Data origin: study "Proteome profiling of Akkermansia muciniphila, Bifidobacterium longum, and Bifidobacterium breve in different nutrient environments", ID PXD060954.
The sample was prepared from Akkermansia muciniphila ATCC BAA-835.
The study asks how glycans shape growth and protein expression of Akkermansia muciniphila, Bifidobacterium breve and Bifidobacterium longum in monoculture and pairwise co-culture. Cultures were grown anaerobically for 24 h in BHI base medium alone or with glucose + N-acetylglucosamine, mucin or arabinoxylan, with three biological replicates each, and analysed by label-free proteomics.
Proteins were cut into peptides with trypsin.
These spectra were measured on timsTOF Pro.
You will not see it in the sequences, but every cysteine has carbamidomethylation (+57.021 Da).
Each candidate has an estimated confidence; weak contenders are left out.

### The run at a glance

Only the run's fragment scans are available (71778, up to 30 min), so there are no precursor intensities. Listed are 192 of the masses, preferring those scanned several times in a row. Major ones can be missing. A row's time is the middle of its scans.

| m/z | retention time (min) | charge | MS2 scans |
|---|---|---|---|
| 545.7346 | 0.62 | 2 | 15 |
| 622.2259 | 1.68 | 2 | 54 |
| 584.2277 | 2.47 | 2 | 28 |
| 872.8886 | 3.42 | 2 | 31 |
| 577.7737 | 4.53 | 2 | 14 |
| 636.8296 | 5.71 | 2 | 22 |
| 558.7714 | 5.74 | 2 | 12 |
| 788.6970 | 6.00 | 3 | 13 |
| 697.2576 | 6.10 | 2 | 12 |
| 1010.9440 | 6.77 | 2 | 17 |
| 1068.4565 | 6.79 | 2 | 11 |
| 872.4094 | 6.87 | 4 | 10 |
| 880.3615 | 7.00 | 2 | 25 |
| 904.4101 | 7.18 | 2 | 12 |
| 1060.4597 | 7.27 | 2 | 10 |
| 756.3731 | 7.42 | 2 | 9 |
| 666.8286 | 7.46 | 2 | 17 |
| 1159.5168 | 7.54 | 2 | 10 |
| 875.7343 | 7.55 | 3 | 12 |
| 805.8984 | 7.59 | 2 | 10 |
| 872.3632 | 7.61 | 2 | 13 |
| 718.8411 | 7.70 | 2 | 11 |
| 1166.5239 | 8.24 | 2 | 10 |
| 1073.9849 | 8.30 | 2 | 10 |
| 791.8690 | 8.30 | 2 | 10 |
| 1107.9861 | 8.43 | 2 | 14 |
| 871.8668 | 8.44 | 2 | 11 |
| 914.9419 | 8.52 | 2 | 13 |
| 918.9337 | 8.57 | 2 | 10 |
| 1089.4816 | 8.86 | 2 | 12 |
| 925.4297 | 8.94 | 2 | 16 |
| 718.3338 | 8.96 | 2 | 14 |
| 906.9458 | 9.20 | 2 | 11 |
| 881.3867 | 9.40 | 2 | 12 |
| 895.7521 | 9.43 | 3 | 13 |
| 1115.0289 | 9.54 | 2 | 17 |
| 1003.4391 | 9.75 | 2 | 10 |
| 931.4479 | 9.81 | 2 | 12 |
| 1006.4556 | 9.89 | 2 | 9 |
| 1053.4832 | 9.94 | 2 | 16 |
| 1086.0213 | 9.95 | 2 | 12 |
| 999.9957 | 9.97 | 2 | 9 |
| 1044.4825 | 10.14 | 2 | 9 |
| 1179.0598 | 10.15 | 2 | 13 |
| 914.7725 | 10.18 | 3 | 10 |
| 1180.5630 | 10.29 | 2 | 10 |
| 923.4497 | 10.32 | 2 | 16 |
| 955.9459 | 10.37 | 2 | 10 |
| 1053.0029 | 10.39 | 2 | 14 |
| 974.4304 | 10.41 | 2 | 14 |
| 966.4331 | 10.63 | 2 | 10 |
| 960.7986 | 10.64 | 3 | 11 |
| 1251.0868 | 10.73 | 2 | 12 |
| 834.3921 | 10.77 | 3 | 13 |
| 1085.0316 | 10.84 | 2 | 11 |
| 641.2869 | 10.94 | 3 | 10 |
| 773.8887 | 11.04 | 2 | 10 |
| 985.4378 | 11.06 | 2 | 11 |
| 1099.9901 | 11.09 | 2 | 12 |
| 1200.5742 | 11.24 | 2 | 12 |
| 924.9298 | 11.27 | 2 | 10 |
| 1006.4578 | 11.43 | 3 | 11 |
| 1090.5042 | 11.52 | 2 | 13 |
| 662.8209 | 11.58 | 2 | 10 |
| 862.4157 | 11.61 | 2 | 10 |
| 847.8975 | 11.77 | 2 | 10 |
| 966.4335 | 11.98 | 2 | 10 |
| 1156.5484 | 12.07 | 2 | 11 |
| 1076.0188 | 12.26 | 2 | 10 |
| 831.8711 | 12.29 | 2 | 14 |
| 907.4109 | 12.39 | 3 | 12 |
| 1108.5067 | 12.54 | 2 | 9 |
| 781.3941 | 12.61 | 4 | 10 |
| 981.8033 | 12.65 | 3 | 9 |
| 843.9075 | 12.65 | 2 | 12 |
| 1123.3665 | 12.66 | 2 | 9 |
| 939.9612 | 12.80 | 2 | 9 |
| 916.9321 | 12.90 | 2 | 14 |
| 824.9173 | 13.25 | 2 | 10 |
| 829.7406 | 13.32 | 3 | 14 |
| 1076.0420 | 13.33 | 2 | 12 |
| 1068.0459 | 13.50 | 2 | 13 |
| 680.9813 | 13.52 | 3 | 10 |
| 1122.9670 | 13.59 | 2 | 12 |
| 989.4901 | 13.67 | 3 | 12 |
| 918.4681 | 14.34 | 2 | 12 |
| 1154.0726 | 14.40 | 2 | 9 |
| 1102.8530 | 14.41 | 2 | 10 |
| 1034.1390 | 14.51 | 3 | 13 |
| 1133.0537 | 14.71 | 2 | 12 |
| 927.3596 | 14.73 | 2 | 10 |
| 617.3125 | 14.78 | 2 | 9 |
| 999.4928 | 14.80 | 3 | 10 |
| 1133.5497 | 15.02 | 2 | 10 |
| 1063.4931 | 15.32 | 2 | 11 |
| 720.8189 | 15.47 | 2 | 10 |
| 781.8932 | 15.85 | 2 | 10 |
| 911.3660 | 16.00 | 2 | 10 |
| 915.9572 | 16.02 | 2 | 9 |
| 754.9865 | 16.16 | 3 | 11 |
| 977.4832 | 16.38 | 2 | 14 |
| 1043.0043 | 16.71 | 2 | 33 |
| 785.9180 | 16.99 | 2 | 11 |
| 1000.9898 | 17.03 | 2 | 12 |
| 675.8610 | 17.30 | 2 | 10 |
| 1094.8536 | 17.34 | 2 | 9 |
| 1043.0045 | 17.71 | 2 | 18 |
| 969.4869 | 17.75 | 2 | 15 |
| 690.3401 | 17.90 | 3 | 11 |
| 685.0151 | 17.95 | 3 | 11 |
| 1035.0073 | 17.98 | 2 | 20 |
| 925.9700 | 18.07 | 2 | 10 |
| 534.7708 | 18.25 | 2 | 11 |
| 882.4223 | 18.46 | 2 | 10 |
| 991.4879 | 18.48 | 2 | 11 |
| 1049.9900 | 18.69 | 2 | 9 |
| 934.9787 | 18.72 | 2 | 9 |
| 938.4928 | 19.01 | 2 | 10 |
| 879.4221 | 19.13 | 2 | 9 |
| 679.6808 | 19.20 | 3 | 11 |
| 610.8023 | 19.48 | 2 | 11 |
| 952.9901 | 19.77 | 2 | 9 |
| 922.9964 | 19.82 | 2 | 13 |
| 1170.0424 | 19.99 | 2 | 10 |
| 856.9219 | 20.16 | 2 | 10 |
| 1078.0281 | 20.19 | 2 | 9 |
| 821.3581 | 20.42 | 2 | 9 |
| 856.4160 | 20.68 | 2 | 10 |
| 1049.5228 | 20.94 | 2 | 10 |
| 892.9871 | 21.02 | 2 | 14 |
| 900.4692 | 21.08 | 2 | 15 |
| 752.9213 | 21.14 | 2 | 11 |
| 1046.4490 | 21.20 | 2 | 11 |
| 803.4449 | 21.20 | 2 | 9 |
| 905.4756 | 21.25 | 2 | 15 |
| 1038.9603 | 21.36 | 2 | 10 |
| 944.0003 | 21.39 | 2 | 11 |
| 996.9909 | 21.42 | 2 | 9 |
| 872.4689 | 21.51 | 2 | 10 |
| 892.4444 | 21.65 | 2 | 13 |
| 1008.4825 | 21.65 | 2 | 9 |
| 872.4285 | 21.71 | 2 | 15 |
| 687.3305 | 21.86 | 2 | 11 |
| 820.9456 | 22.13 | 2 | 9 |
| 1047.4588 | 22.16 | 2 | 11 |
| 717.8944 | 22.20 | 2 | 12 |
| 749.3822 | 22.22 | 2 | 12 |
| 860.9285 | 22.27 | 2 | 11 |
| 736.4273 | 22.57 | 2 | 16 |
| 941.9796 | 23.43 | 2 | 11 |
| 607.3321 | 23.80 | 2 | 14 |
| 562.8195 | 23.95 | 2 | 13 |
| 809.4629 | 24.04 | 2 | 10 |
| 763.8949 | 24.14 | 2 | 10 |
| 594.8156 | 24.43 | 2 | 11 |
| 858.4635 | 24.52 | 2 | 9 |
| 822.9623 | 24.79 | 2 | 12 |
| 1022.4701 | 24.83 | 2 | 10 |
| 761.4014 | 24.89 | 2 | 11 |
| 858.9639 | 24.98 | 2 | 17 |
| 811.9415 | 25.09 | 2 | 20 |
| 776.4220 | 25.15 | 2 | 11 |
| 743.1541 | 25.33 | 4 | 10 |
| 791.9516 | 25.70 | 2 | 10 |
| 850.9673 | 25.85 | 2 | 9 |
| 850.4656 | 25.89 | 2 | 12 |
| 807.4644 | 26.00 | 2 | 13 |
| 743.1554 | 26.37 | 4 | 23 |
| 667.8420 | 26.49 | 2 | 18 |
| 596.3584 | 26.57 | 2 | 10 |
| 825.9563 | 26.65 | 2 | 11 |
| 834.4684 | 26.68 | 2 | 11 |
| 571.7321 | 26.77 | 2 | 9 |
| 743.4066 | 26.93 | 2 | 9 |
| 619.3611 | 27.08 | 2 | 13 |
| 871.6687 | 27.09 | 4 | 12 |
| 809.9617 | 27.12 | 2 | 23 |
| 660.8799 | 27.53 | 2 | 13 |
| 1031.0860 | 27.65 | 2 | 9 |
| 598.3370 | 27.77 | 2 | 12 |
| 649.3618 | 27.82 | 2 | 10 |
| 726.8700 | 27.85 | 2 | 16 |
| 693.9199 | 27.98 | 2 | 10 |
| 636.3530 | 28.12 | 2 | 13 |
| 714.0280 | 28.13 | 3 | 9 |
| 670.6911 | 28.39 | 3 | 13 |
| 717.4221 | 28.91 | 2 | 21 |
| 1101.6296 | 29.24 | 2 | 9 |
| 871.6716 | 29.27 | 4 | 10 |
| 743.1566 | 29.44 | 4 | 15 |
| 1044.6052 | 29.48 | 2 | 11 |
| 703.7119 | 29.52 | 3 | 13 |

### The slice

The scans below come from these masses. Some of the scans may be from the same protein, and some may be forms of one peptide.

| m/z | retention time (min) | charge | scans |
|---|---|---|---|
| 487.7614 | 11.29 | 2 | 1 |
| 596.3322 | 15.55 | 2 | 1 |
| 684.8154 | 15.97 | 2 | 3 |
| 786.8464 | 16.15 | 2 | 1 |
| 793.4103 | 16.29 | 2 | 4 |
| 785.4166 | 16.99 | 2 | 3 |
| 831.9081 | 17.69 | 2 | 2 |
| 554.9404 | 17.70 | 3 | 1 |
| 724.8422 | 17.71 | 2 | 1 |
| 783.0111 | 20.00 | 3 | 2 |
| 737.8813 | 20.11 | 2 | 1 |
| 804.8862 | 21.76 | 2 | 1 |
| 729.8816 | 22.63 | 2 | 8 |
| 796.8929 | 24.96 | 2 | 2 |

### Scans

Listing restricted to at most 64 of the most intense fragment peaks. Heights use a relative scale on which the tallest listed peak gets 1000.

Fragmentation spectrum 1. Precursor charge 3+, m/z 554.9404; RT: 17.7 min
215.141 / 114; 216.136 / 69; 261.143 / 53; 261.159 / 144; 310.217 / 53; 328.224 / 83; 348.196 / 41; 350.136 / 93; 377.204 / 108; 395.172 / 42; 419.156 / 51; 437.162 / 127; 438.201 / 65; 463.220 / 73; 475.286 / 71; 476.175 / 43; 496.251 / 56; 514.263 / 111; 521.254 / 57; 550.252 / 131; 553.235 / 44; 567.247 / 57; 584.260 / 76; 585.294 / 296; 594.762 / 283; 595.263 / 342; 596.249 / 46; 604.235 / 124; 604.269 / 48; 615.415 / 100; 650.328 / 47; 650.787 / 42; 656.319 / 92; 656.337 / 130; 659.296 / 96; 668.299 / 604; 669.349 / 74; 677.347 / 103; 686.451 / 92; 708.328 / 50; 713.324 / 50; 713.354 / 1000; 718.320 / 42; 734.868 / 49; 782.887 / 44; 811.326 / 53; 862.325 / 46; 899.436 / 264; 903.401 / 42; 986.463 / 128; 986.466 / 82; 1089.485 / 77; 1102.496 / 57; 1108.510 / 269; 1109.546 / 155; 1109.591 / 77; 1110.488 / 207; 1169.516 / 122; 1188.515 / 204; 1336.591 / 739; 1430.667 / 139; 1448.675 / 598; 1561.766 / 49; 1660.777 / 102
Fragment assignments: 377.204 y3 +TEK, 514.263 y4 +H, 585.294 y5 +A, 656.337 y6 +A, 713.354 y7 +G, 899.436 y8 +W, 986.466 y9 +S, 1188.515 y11 +SD, 594.762 y11 2+, 668.299 y12 2+ +F, 1448.675 y13 +I, 1561.766 y14 +L, 521.254 y14 3+, 215.141 b2 +TL, 328.224 b3 +I, 475.286 b4 +F, 677.347 b6 +SD, 496.251 y4-H2O, 659.296 y12-H2O 2+, 1430.667 y13-H2O, 310.217 b3-H2O, 261.159 internal IF, 350.136 internal FSD, 437.162 internal FSDS, 463.220 internal IFSD, 476.175 internal SDSW, 595.263 y11 2+ M+1
First choice: TLIFSDSWGAAHTEK (0.99)

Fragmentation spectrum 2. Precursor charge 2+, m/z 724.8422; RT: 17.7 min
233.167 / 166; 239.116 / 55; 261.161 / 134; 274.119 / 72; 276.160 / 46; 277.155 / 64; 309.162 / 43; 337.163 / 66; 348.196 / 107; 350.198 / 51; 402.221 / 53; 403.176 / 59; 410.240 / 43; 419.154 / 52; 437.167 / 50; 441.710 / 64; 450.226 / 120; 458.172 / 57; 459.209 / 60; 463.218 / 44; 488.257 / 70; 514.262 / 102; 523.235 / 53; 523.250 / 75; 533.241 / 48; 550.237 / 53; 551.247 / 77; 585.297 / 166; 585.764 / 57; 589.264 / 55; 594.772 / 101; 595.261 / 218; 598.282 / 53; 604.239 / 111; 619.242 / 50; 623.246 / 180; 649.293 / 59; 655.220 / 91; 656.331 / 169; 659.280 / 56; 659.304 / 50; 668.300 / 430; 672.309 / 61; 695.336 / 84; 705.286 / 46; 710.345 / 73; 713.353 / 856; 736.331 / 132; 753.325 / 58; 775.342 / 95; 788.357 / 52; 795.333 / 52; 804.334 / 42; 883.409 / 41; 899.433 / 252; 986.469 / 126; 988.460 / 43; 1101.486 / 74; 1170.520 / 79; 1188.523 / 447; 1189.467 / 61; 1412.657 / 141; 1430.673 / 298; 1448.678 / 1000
Against scan 1, this peptide measures about 214.13 Da lighter. Recurring here: that scan's y5, y6, y7, y8, y9, y11, y11 2+ and y12 2+. Shifted by that mass: that scan's b4 to 261.161 (b2 here), b6 to 463.218 (b4 here).
Fragment assignments: 276.160 y2 +EK, 514.262 y4 +HT, 585.297 y5 +A, 656.331 y6 +A, 713.353 y7 +G, 899.433 y8 +W, 450.226 y8 2+, 986.469 y9 +S, 1101.486 y10 +D, 551.247 y10 2+, 1188.523 y11 +S, 594.772 y11 2+, 668.300 y12 2+ +F, 261.161 b2 +IF, 348.196 b3 +S, 463.218 b4 +D, 736.331 b6 +SW, 695.336 y7-H2O, 441.710 y8-NH3 2+, 1170.520 y11-H2O, 585.764 y11-H2O 2+, 659.304 y12-H2O 2+, 775.342 b7-H2O, 233.167 a2, 1448.678 parent, 239.116 internal HT, 274.119 internal SW, 337.163 internal GAAH, 437.167 internal FSDS
First choice: IFSDSWGAAHTEK (0.99)

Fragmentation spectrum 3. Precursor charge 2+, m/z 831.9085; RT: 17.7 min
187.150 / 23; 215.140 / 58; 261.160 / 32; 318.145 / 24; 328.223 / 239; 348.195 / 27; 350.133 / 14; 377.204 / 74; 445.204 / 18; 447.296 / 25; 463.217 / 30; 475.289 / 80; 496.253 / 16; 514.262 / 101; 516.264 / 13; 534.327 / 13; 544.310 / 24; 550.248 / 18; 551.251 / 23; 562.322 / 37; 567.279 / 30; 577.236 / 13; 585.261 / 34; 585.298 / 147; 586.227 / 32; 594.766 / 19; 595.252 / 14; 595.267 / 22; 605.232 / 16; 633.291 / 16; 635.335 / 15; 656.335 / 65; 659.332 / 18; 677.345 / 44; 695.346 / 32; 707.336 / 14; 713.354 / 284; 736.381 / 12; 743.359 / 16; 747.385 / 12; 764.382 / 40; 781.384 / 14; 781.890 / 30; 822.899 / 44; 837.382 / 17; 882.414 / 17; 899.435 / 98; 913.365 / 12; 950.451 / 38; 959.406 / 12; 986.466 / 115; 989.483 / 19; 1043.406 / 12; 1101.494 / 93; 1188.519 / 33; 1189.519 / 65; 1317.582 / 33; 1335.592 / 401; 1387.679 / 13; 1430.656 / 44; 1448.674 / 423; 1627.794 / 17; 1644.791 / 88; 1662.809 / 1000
The same neutral mass as scan 1, in a different charge state and at about the same time. The peaks in common include scan 1's y5, y6, y7, y8, y9, y11, y11 2+ and y13.
Fragment assignments: 377.204 y3 +TEK, 514.262 y4 +H, 585.298 y5 +A, 656.335 y6 +A, 713.354 y7 +G, 899.435 y8 +W, 986.466 y9 +S, 1101.494 y10 +D, 551.251 y10 2+, 1188.519 y11 +S, 594.766 y11 2+, 1335.592 y12 +F, 1448.674 y13 +I, 781.384 y14 2+ +L, 215.140 b2 +TL, 328.223 b3 +I, 475.289 b4 +F, 562.322 b5 +S, 677.345 b6 +D, 764.382 b7 +S, 950.451 b8 +W, 496.253 y4-H2O, 695.346 y7-H2O, 882.414 y8-NH3, 1317.582 y12-H2O, 1430.656 y13-H2O, 544.310 b5-H2O, 659.332 b6-H2O, 447.296 a4, 534.327 a5, 736.381 a7, 822.899 parent-H2O 2+, 1662.809 parent, 261.160 internal IF, 350.133 internal FSD, 463.217 internal IFSD, 595.267 y11 2+ M+1
First choice: TLIFSDSWGAAHTEK (0.99)

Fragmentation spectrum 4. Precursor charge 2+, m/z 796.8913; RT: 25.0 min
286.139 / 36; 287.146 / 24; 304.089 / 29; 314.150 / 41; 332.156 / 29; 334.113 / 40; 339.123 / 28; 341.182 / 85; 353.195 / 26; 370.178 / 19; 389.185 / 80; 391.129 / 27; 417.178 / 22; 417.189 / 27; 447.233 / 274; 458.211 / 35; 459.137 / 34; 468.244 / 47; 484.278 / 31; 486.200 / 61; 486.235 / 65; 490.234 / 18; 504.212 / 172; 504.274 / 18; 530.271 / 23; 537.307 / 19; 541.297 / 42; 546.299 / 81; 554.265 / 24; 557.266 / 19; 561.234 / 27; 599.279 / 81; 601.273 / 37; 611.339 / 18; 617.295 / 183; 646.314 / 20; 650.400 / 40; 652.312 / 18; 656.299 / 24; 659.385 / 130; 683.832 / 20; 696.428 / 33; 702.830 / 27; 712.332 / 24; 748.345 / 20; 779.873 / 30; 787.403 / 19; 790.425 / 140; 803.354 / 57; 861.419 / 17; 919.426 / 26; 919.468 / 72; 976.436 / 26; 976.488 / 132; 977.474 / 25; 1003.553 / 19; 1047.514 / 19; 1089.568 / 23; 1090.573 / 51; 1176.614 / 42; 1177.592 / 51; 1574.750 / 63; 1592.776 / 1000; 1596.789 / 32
Fragment assignments: 447.233 y3 +NWK, 546.299 y4 +V, 659.385 y5 +L, 790.425 y6 +M, 919.468 y7 +E, 976.488 y8 +G, 1089.568 y9 +L, 1176.614 y10 +S, 286.139 b3 +IGD, 417.178 b4 +M, 504.212 b5 +S, 617.295 b6 +L, 803.354 b8 +GE, 702.830 y12-H2O 2+, 486.200 b5-H2O, 599.279 b6-H2O, 656.299 b7-H2O, 389.185 a4, 1592.776 parent, 391.129 internal GDMS
First choice: IGDMSLGEMLVNWK (0.99)

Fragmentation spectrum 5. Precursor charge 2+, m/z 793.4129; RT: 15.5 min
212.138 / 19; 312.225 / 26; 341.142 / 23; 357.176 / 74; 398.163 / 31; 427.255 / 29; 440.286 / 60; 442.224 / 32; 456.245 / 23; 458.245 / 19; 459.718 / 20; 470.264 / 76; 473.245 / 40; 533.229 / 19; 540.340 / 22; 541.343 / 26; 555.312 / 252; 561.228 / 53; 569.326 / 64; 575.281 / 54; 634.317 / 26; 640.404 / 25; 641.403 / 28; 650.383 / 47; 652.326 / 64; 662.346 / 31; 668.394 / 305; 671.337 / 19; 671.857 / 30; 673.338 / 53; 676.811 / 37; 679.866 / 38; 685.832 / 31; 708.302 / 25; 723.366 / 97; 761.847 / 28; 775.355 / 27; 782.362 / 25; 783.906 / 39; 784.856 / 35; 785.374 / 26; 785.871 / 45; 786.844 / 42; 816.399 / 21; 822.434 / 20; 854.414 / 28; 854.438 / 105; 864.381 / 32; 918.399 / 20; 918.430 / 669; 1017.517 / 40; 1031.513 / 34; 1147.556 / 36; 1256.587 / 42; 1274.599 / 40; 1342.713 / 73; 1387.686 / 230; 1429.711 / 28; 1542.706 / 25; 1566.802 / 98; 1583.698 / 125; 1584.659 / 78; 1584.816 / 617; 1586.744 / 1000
Fragment assignments: 575.281 y5, 918.430 y8 +PM[Oxidation]V, 459.718 y8 2+, 1031.513 y9 +I, 1274.599 y11 +QD, 1387.686 y12 +I, 312.225 b3 +VVI, 440.286 b4 +Q, 555.312 b5 +D, 668.394 b6 +I, 854.438 y8-CH4SO, 1256.587 y11-H2O, 685.832 y12-NH3 2+, 650.383 b6-H2O, 640.404 a6, 357.176 internal IQD, 456.245 internal VIQD
First choice: VVIQDIPM[Oxidation]VDQGQK (0.90)

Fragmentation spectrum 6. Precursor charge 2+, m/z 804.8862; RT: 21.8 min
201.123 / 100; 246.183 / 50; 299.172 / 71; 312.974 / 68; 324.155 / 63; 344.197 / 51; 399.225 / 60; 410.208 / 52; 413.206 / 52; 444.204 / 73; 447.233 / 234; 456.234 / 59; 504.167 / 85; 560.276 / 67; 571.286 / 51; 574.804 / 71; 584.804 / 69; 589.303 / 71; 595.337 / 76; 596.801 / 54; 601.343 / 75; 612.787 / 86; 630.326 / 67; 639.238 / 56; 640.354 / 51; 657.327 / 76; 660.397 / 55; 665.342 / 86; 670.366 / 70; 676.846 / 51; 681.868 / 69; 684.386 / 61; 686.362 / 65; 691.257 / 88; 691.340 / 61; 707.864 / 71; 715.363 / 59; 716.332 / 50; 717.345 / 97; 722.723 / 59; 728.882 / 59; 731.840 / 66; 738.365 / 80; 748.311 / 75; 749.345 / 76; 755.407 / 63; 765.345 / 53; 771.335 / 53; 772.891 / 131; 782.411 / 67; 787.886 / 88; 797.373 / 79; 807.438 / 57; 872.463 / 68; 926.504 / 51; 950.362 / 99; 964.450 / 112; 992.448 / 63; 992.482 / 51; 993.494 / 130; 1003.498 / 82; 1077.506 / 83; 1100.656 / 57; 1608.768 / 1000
Fragment assignments: 447.233 y3 +NWK, 992.482 y8, 596.801 y10 2+ +SL, 772.891 parent-CH4SO 2+, 1608.768 parent
First choice: IGDMSLGEM[Oxidation]LVNWK (0.55); else other (0.45)

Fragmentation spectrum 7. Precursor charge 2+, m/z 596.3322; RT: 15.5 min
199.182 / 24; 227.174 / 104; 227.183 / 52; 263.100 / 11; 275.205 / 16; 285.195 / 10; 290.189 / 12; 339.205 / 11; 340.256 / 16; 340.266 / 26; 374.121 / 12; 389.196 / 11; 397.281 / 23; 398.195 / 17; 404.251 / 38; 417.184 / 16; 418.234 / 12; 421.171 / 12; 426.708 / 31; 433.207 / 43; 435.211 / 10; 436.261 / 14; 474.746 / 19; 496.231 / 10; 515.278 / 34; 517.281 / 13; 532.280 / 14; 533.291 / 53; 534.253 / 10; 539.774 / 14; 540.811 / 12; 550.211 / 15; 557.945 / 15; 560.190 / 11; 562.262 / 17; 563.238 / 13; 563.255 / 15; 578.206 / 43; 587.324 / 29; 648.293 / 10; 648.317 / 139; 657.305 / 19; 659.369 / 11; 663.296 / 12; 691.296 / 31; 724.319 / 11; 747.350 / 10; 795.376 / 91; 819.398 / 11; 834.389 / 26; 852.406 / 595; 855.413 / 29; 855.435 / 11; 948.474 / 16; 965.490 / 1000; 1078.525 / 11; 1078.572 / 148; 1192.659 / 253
Fragment assignments: 275.205 y2 +KK, 404.251 y3 +E, 533.291 y4 +E, 648.317 y5 +D, 795.376 y6 +F, 398.195 y6 2+, 852.406 y7 +G, 426.708 y7 2+, 965.490 y8 +I, 1078.572 y9 +I, 227.174 b2 +LI, 340.256 b3 +I, 397.281 b4 +G, 659.369 b6 +FD, 515.278 y4-H2O, 389.196 y6-H2O 2+, 834.389 y7-H2O, 948.474 y8-NH3, 199.182 a2, 587.324 parent-H2O 2+, 263.100 internal FD, 374.121 internal DEE, 433.207 internal IGFD
First choice: LIIGFDEEKK (0.99)

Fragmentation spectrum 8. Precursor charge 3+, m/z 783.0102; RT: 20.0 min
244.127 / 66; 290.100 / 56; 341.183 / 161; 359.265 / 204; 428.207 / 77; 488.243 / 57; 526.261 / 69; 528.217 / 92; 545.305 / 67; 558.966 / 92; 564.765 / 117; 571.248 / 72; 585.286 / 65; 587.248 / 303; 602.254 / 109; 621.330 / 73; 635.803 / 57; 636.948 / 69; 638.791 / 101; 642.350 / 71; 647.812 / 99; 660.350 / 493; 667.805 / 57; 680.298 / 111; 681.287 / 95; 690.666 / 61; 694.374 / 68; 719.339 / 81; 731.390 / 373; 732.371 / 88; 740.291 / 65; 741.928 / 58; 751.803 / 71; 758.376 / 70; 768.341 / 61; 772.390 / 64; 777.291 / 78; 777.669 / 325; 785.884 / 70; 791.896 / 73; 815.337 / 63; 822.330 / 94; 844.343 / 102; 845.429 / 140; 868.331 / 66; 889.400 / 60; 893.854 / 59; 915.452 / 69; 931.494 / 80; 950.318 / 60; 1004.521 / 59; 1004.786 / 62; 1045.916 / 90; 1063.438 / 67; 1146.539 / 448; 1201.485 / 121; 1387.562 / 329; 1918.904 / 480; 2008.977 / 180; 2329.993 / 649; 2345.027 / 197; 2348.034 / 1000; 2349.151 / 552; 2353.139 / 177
Fragment assignments: 359.265 y3 +VLK, 660.350 y6 +DGE, 731.390 y7 +A, 845.429 y8 +N, 1146.539 y10 +WD, 719.339 y13 2+ +SGF, 1201.485 b10, 1387.562 b11 +W, 751.803 b12 2+ +D, 844.343 b14 2+ +NA, 642.350 y6-H2O, 564.765 y10-H2O 2+, 638.791 y11-NH3 2+
First choice: VENEHDWSGFWDNADGEVLK (0.90)

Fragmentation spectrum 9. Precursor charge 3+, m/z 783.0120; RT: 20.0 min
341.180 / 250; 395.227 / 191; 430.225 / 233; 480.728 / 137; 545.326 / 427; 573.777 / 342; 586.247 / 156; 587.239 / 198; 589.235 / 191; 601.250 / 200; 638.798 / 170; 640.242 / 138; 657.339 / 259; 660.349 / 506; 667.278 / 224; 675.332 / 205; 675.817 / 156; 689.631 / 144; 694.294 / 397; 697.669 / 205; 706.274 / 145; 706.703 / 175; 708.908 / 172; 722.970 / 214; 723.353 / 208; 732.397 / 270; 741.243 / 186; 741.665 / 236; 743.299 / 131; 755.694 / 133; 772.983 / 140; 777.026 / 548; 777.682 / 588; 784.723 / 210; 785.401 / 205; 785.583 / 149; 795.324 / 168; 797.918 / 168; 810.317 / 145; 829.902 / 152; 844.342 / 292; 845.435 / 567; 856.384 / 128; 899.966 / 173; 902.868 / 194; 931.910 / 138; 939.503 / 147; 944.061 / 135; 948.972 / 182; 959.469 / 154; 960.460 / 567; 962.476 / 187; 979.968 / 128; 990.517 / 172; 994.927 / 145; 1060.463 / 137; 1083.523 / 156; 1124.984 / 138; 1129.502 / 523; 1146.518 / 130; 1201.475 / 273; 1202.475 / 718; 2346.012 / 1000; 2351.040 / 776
Same precursor as scan 8 and at about the same time. Recurring here: scan 8's b10, b14 2+, y6 and y8.
Fragment assignments: 545.326 y5, 660.349 y6 +D, 845.435 y8 +NA, 960.460 y9 +D, 480.728 y9 2+, 573.777 y10 2+ +W, 675.817 y12 2+ +GF, 1201.475 b10, 601.250 b10 2+, 694.294 b11 2+ +W, 844.342 b14 2+ +DNA, 1129.502 y10-NH3, 638.798 y11-NH3 2+, 706.274 b6-H2O, 743.299 b12-NH3 2+
First choice: VENEHDWSGFWDNADGEVLK (0.90)

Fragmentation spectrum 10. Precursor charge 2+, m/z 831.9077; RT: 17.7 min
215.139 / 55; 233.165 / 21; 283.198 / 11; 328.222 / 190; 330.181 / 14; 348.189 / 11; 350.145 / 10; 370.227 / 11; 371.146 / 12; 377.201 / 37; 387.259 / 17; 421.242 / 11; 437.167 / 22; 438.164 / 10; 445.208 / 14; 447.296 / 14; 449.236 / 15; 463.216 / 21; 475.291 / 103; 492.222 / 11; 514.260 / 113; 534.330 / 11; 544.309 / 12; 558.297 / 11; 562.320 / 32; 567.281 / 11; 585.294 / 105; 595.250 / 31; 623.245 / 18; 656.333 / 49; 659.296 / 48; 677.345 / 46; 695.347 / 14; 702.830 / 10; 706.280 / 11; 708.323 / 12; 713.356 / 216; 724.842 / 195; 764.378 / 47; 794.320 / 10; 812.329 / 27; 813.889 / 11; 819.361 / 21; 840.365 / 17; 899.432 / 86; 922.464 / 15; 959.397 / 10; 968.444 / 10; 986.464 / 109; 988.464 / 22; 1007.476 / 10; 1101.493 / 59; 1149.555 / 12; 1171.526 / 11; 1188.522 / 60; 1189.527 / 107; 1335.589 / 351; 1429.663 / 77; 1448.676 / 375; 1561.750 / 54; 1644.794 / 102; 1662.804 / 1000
The same neutral mass as scan 1, in a different charge state and at about the same time. The peaks in common include that scan's y5, y6, y7, y8, y9, y11, y13 and y14.
Fragment assignments: 377.201 y3 +TEK, 514.260 y4 +H, 585.294 y5 +A, 656.333 y6 +A, 713.356 y7 +G, 899.432 y8 +W, 986.464 y9 +S, 1101.493 y10 +D, 1188.522 y11 +S, 1335.589 y12 +F, 1448.676 y13 +I, 724.842 y13 2+, 1561.750 y14 +L, 215.139 b2 +TL, 328.222 b3 +I, 475.291 b4 +F, 562.320 b5 +S, 677.345 b6 +D, 764.378 b7 +S, 1007.476 b9 +WG, 1149.555 b11 +AA, 567.281 y5-H2O, 695.347 y7-H2O, 968.444 y9-H2O, 659.296 y12-H2O 2+, 544.309 b5-H2O, 447.296 a4, 534.330 a5, 1662.804 parent, 330.181 internal IFS-H2O, 348.189 internal IFS, 437.167 internal FSDS, 463.216 internal IFSD
First choice: TLIFSDSWGAAHTEK (0.99)

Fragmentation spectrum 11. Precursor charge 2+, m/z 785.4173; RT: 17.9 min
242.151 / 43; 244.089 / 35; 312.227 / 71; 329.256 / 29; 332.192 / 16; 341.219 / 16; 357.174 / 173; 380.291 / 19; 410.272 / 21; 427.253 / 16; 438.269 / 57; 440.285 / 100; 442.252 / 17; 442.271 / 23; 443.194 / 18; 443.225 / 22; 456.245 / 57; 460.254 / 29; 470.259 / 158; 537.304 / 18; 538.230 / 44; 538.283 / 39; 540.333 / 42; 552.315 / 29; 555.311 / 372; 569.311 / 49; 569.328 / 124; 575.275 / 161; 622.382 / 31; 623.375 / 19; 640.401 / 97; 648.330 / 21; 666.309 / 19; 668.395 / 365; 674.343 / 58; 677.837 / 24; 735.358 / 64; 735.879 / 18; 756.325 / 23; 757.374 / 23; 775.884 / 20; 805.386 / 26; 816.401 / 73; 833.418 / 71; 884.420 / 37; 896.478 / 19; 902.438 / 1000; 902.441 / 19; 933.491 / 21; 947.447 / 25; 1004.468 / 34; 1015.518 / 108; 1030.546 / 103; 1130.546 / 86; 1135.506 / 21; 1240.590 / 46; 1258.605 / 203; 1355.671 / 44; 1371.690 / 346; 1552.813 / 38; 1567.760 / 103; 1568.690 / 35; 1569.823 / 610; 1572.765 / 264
Relative to scan 5, the neutral mass is about 15.99 Da lighter. Shared peaks include that scan's b3, b4, b5, b6 and y5. Shifted by that mass: scan 5's y8 to 902.441, y9 to 1015.518, y11 to 1258.605, y12 to 1371.690.
Fragment assignments: 332.192 y3 +GQK, 460.254 y4 +Q, 575.275 y5 +D, 674.343 y6 +V, 805.386 y7 +M, 902.441 y8 +P, 1015.518 y9 +I, 1130.546 y10 +D, 1258.605 y11 +Q, 1371.690 y12 +I, 735.879 y13 2+ +V, 312.227 b3 +VVI, 440.285 b4 +Q, 555.311 b5 +D, 668.395 b6 +I, 896.478 b8 +PM, 443.225 y4-NH3, 884.420 y8-H2O, 1240.590 y11-H2O, 677.837 y12-NH3 2+, 537.304 b5-H2O, 538.283 b5-NH3, 640.401 a6, 1569.823 parent, 341.219 internal VIQ, 357.174 internal IQD, 443.194 internal PMVD, 456.245 internal VIQD, 470.259 internal IQDI
First choice: VVIQDIPMVDQGQK (0.99)
Likely co-fragmented peptide: FFENPVVSSAVESR, charge 2, m/z 784.39; its peaks: 538.230 b4, 648.330 y6, 735.358 y7, 833.418 b7, 933.491 y9, 1030.546 y10

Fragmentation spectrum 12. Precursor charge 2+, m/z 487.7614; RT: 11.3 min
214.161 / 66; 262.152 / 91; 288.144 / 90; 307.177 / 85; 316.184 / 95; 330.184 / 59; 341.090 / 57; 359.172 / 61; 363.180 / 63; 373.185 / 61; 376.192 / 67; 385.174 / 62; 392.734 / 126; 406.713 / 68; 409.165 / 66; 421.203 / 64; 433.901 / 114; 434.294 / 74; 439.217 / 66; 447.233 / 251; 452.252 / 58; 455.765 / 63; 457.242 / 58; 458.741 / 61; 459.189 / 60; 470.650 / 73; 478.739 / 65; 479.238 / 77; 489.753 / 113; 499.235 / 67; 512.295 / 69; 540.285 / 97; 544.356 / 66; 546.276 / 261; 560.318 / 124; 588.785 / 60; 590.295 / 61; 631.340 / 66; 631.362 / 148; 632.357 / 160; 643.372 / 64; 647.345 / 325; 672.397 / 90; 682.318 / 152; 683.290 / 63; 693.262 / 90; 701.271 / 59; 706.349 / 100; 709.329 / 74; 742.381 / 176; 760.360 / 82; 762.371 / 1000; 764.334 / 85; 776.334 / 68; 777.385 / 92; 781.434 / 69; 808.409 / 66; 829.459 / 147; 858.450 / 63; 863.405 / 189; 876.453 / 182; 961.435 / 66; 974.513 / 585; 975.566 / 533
Fragment assignments: 262.152 y2 +SR, 376.192 y3 +N, 447.233 y4 +A, 560.318 y5 +L, 647.345 y6 +S, 762.371 y7 +D, 359.172 y3-NH3, 373.185 y7-NH3 2+
First choice: VLDSLANSR (0.90)

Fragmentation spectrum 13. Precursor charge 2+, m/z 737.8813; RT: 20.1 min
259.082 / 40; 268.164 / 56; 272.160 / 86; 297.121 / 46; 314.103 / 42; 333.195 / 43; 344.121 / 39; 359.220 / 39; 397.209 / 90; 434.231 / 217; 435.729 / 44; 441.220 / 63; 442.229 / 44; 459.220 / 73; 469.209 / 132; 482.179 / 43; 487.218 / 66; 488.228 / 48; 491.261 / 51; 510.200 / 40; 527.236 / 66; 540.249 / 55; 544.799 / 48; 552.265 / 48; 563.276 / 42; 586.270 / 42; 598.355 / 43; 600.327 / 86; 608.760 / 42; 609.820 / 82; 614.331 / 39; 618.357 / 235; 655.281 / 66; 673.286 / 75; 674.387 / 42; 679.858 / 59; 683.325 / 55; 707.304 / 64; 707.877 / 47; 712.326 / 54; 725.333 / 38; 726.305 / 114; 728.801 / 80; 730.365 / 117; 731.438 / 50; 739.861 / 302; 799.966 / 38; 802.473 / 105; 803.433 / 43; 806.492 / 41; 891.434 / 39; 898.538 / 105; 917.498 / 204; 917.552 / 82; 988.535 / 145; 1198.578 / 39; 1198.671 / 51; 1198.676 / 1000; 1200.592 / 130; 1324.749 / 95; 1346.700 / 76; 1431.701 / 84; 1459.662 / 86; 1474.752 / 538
Fragment assignments: 434.231 y4, 618.357 y6 +AI, 731.438 y7 +I, 802.473 y8 +A, 917.498 y9 +D, 988.535 y10 +A, 1198.676 y12 +PL, 487.218 b4, 673.286 b6 +AD, 469.209 b4-H2O, 540.249 b5-H2O, 655.281 b6-H2O, 726.305 b7-H2O, 1474.752 parent, 397.209 internal PLAD
First choice: EM[Oxidation]PLADAIAITTGR (0.99)

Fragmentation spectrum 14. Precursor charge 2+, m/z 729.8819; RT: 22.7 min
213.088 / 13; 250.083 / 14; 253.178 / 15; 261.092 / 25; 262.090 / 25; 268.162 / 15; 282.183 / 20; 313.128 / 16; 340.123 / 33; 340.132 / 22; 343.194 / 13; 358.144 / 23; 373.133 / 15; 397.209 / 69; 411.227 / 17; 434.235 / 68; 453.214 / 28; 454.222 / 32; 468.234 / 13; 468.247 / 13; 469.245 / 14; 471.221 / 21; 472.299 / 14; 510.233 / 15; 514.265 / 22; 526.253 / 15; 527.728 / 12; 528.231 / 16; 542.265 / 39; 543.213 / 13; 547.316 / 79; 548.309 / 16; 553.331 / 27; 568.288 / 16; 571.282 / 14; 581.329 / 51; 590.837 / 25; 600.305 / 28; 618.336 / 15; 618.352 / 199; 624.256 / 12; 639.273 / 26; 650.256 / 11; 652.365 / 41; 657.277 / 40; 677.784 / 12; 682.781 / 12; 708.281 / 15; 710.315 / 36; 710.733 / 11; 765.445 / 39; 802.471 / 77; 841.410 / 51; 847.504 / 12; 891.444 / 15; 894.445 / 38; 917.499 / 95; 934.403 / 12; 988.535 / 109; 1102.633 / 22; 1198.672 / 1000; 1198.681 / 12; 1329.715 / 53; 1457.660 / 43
Compared with scan 13, this peptide measures about 16.00 Da lighter. The peaks in common include that scan's y4, y6, y8, y9, y10 and y12. Moved by the same mass: that scan's b4 to 471.221.
Fragment assignments: 434.235 y4, 547.316 y5 +I, 618.352 y6 +A, 802.471 y8 +AI, 917.499 y9 +D, 988.535 y10 +A, 1198.681 y12 +PL, 1329.715 y13 +M, 261.092 b2 +EM, 358.144 b3 +P, 471.221 b4 +L, 542.265 b5 +A, 841.410 b8 +DAI, 590.837 y12-H2O 2+, 340.132 b3-H2O, 453.214 b4-H2O, 639.273 b6-H2O, 710.315 b7-H2O, 894.445 b9-H2O, 514.265 a5, 397.209 internal PLAD, 468.247 internal PLADA, 581.329 internal PLADAI
First choice: EMPLADAIAITTGR (0.99)

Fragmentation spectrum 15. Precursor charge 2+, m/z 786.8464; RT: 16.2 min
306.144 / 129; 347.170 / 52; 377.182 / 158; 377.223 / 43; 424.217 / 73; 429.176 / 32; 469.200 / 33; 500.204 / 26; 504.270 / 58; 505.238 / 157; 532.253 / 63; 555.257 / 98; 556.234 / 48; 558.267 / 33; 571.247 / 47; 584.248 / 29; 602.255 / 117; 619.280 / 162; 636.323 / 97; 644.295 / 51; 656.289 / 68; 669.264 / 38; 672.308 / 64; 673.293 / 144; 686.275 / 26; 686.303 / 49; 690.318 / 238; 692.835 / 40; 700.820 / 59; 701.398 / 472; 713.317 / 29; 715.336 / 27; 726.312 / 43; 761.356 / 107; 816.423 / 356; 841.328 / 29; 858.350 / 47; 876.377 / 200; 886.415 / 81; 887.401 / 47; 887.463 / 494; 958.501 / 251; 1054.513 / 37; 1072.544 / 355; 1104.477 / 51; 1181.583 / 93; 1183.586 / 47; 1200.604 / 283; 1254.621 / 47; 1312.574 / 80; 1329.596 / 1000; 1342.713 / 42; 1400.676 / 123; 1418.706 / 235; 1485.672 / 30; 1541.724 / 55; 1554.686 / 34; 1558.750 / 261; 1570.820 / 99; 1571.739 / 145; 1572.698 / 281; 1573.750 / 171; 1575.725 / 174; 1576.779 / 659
Fragment assignments: 424.217 y3 +YNK, 555.257 y4 +M, 686.303 y5 +M, 886.415 y7 +TV, 1104.477 y9 +SM, 1329.596 y11 +PQ, 700.820 y12 2+ +A, 469.200 b5, 556.234 b6 +S, 887.401 b9 +MTV, 1312.574 y11-NH3, 656.289 y11-H2O 2+, 669.264 b7-H2O
First choice: DGAPQSMTVMMYNK (0.99)

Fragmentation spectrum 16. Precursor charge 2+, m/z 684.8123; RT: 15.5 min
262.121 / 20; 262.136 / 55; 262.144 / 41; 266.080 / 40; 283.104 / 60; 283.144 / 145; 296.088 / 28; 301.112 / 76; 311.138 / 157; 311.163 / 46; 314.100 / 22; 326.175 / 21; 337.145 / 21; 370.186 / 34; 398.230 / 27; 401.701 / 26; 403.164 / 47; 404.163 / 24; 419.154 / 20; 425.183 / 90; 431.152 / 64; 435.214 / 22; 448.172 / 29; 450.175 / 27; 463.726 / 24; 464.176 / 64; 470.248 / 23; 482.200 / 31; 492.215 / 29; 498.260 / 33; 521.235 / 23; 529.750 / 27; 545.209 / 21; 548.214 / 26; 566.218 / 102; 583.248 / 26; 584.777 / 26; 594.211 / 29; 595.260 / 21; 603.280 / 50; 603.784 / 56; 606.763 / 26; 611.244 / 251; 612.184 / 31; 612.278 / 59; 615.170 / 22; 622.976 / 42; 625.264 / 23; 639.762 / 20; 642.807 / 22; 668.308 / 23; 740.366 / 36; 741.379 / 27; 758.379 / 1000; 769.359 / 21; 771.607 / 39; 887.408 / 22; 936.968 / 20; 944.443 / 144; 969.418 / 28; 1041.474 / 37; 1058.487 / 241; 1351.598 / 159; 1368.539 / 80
Fragment assignments: 262.136 y2 +DK, 758.379 y7, 944.443 y9 +GE, 1058.487 y10 +N, 529.750 y10 2+, 603.280 y11 2+ +F, 311.138 b2 +YF, 425.183 b3 +N, 482.200 b4 +G, 611.244 b5 +E, 740.366 y7-H2O, 435.214 y8-H2O 2+, 463.726 y9-H2O 2+, 521.235 y10-NH3 2+, 594.211 b5-NH3, 283.144 a2, 583.248 a5, 283.104 internal NGE-H2O, 301.112 internal NGE, 612.278 internal PGGWVD, 603.784 y11 2+ M+1
First choice: YFNGEPGGWVDK (0.99)

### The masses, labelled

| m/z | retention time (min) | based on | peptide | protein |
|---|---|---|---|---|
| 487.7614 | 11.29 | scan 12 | VLDSLANSR | Peptidase C39-like domain-containing protein (B2UPZ2) |
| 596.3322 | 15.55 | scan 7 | LIIGFDEEKK | Peptidase C39-like domain-containing protein (B2UPZ2) |
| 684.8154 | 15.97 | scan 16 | YFNGEPGGWVDK | Peptidase C39-like domain-containing protein (B2UPZ2) |
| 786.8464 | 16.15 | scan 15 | DGAPQSMTVMMYNK | Peptidase C39-like domain-containing protein (B2UPZ2) |
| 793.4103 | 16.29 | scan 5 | VVIQDIPM[Oxidation]VDQGQK | Peptidase C39-like domain-containing protein (B2UPZ2) |
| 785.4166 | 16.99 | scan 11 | VVIQDIPMVDQGQK | Peptidase C39-like domain-containing protein (B2UPZ2) |
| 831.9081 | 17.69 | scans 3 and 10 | TLIFSDSWGAAHTEK | Peptidase C39-like domain-containing protein (B2UPZ2) |
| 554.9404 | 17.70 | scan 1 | TLIFSDSWGAAHTEK | Peptidase C39-like domain-containing protein (B2UPZ2) |
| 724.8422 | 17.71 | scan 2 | IFSDSWGAAHTEK | Peptidase C39-like domain-containing protein (B2UPZ2) |
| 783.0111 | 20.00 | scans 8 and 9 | VENEHDWSGFWDNADGEVLK | Peptidase C39-like domain-containing protein (B2UPZ2) |
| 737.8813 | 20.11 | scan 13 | EM[Oxidation]PLADAIAITTGR | Peptidase C39-like domain-containing protein (B2UPZ2) |
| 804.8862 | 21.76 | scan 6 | IGDMSLGEM[Oxidation]LVNWK (uncertain) | Peptidase C39-like domain-containing protein (B2UPZ2), if the peptide is right |
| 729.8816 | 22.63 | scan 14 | EMPLADAIAITTGR | Peptidase C39-like domain-containing protein (B2UPZ2) |
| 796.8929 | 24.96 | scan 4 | IGDMSLGEMLVNWK | Peptidase C39-like domain-containing protein (B2UPZ2) |

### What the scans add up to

- Scans 1, 2, 3, 4, 5, 7, 8, 9, 10, 11, 12, 13, 14, 15 and 16: 10 peptides of Peptidase C39-like domain-containing protein (Amuc_0690, B2UPZ2). These scans cover residues 47-58, 72-99, 209-222, 281-289, 310-329 and 381-419 of its 426 residues. Scan 6 may belong here too.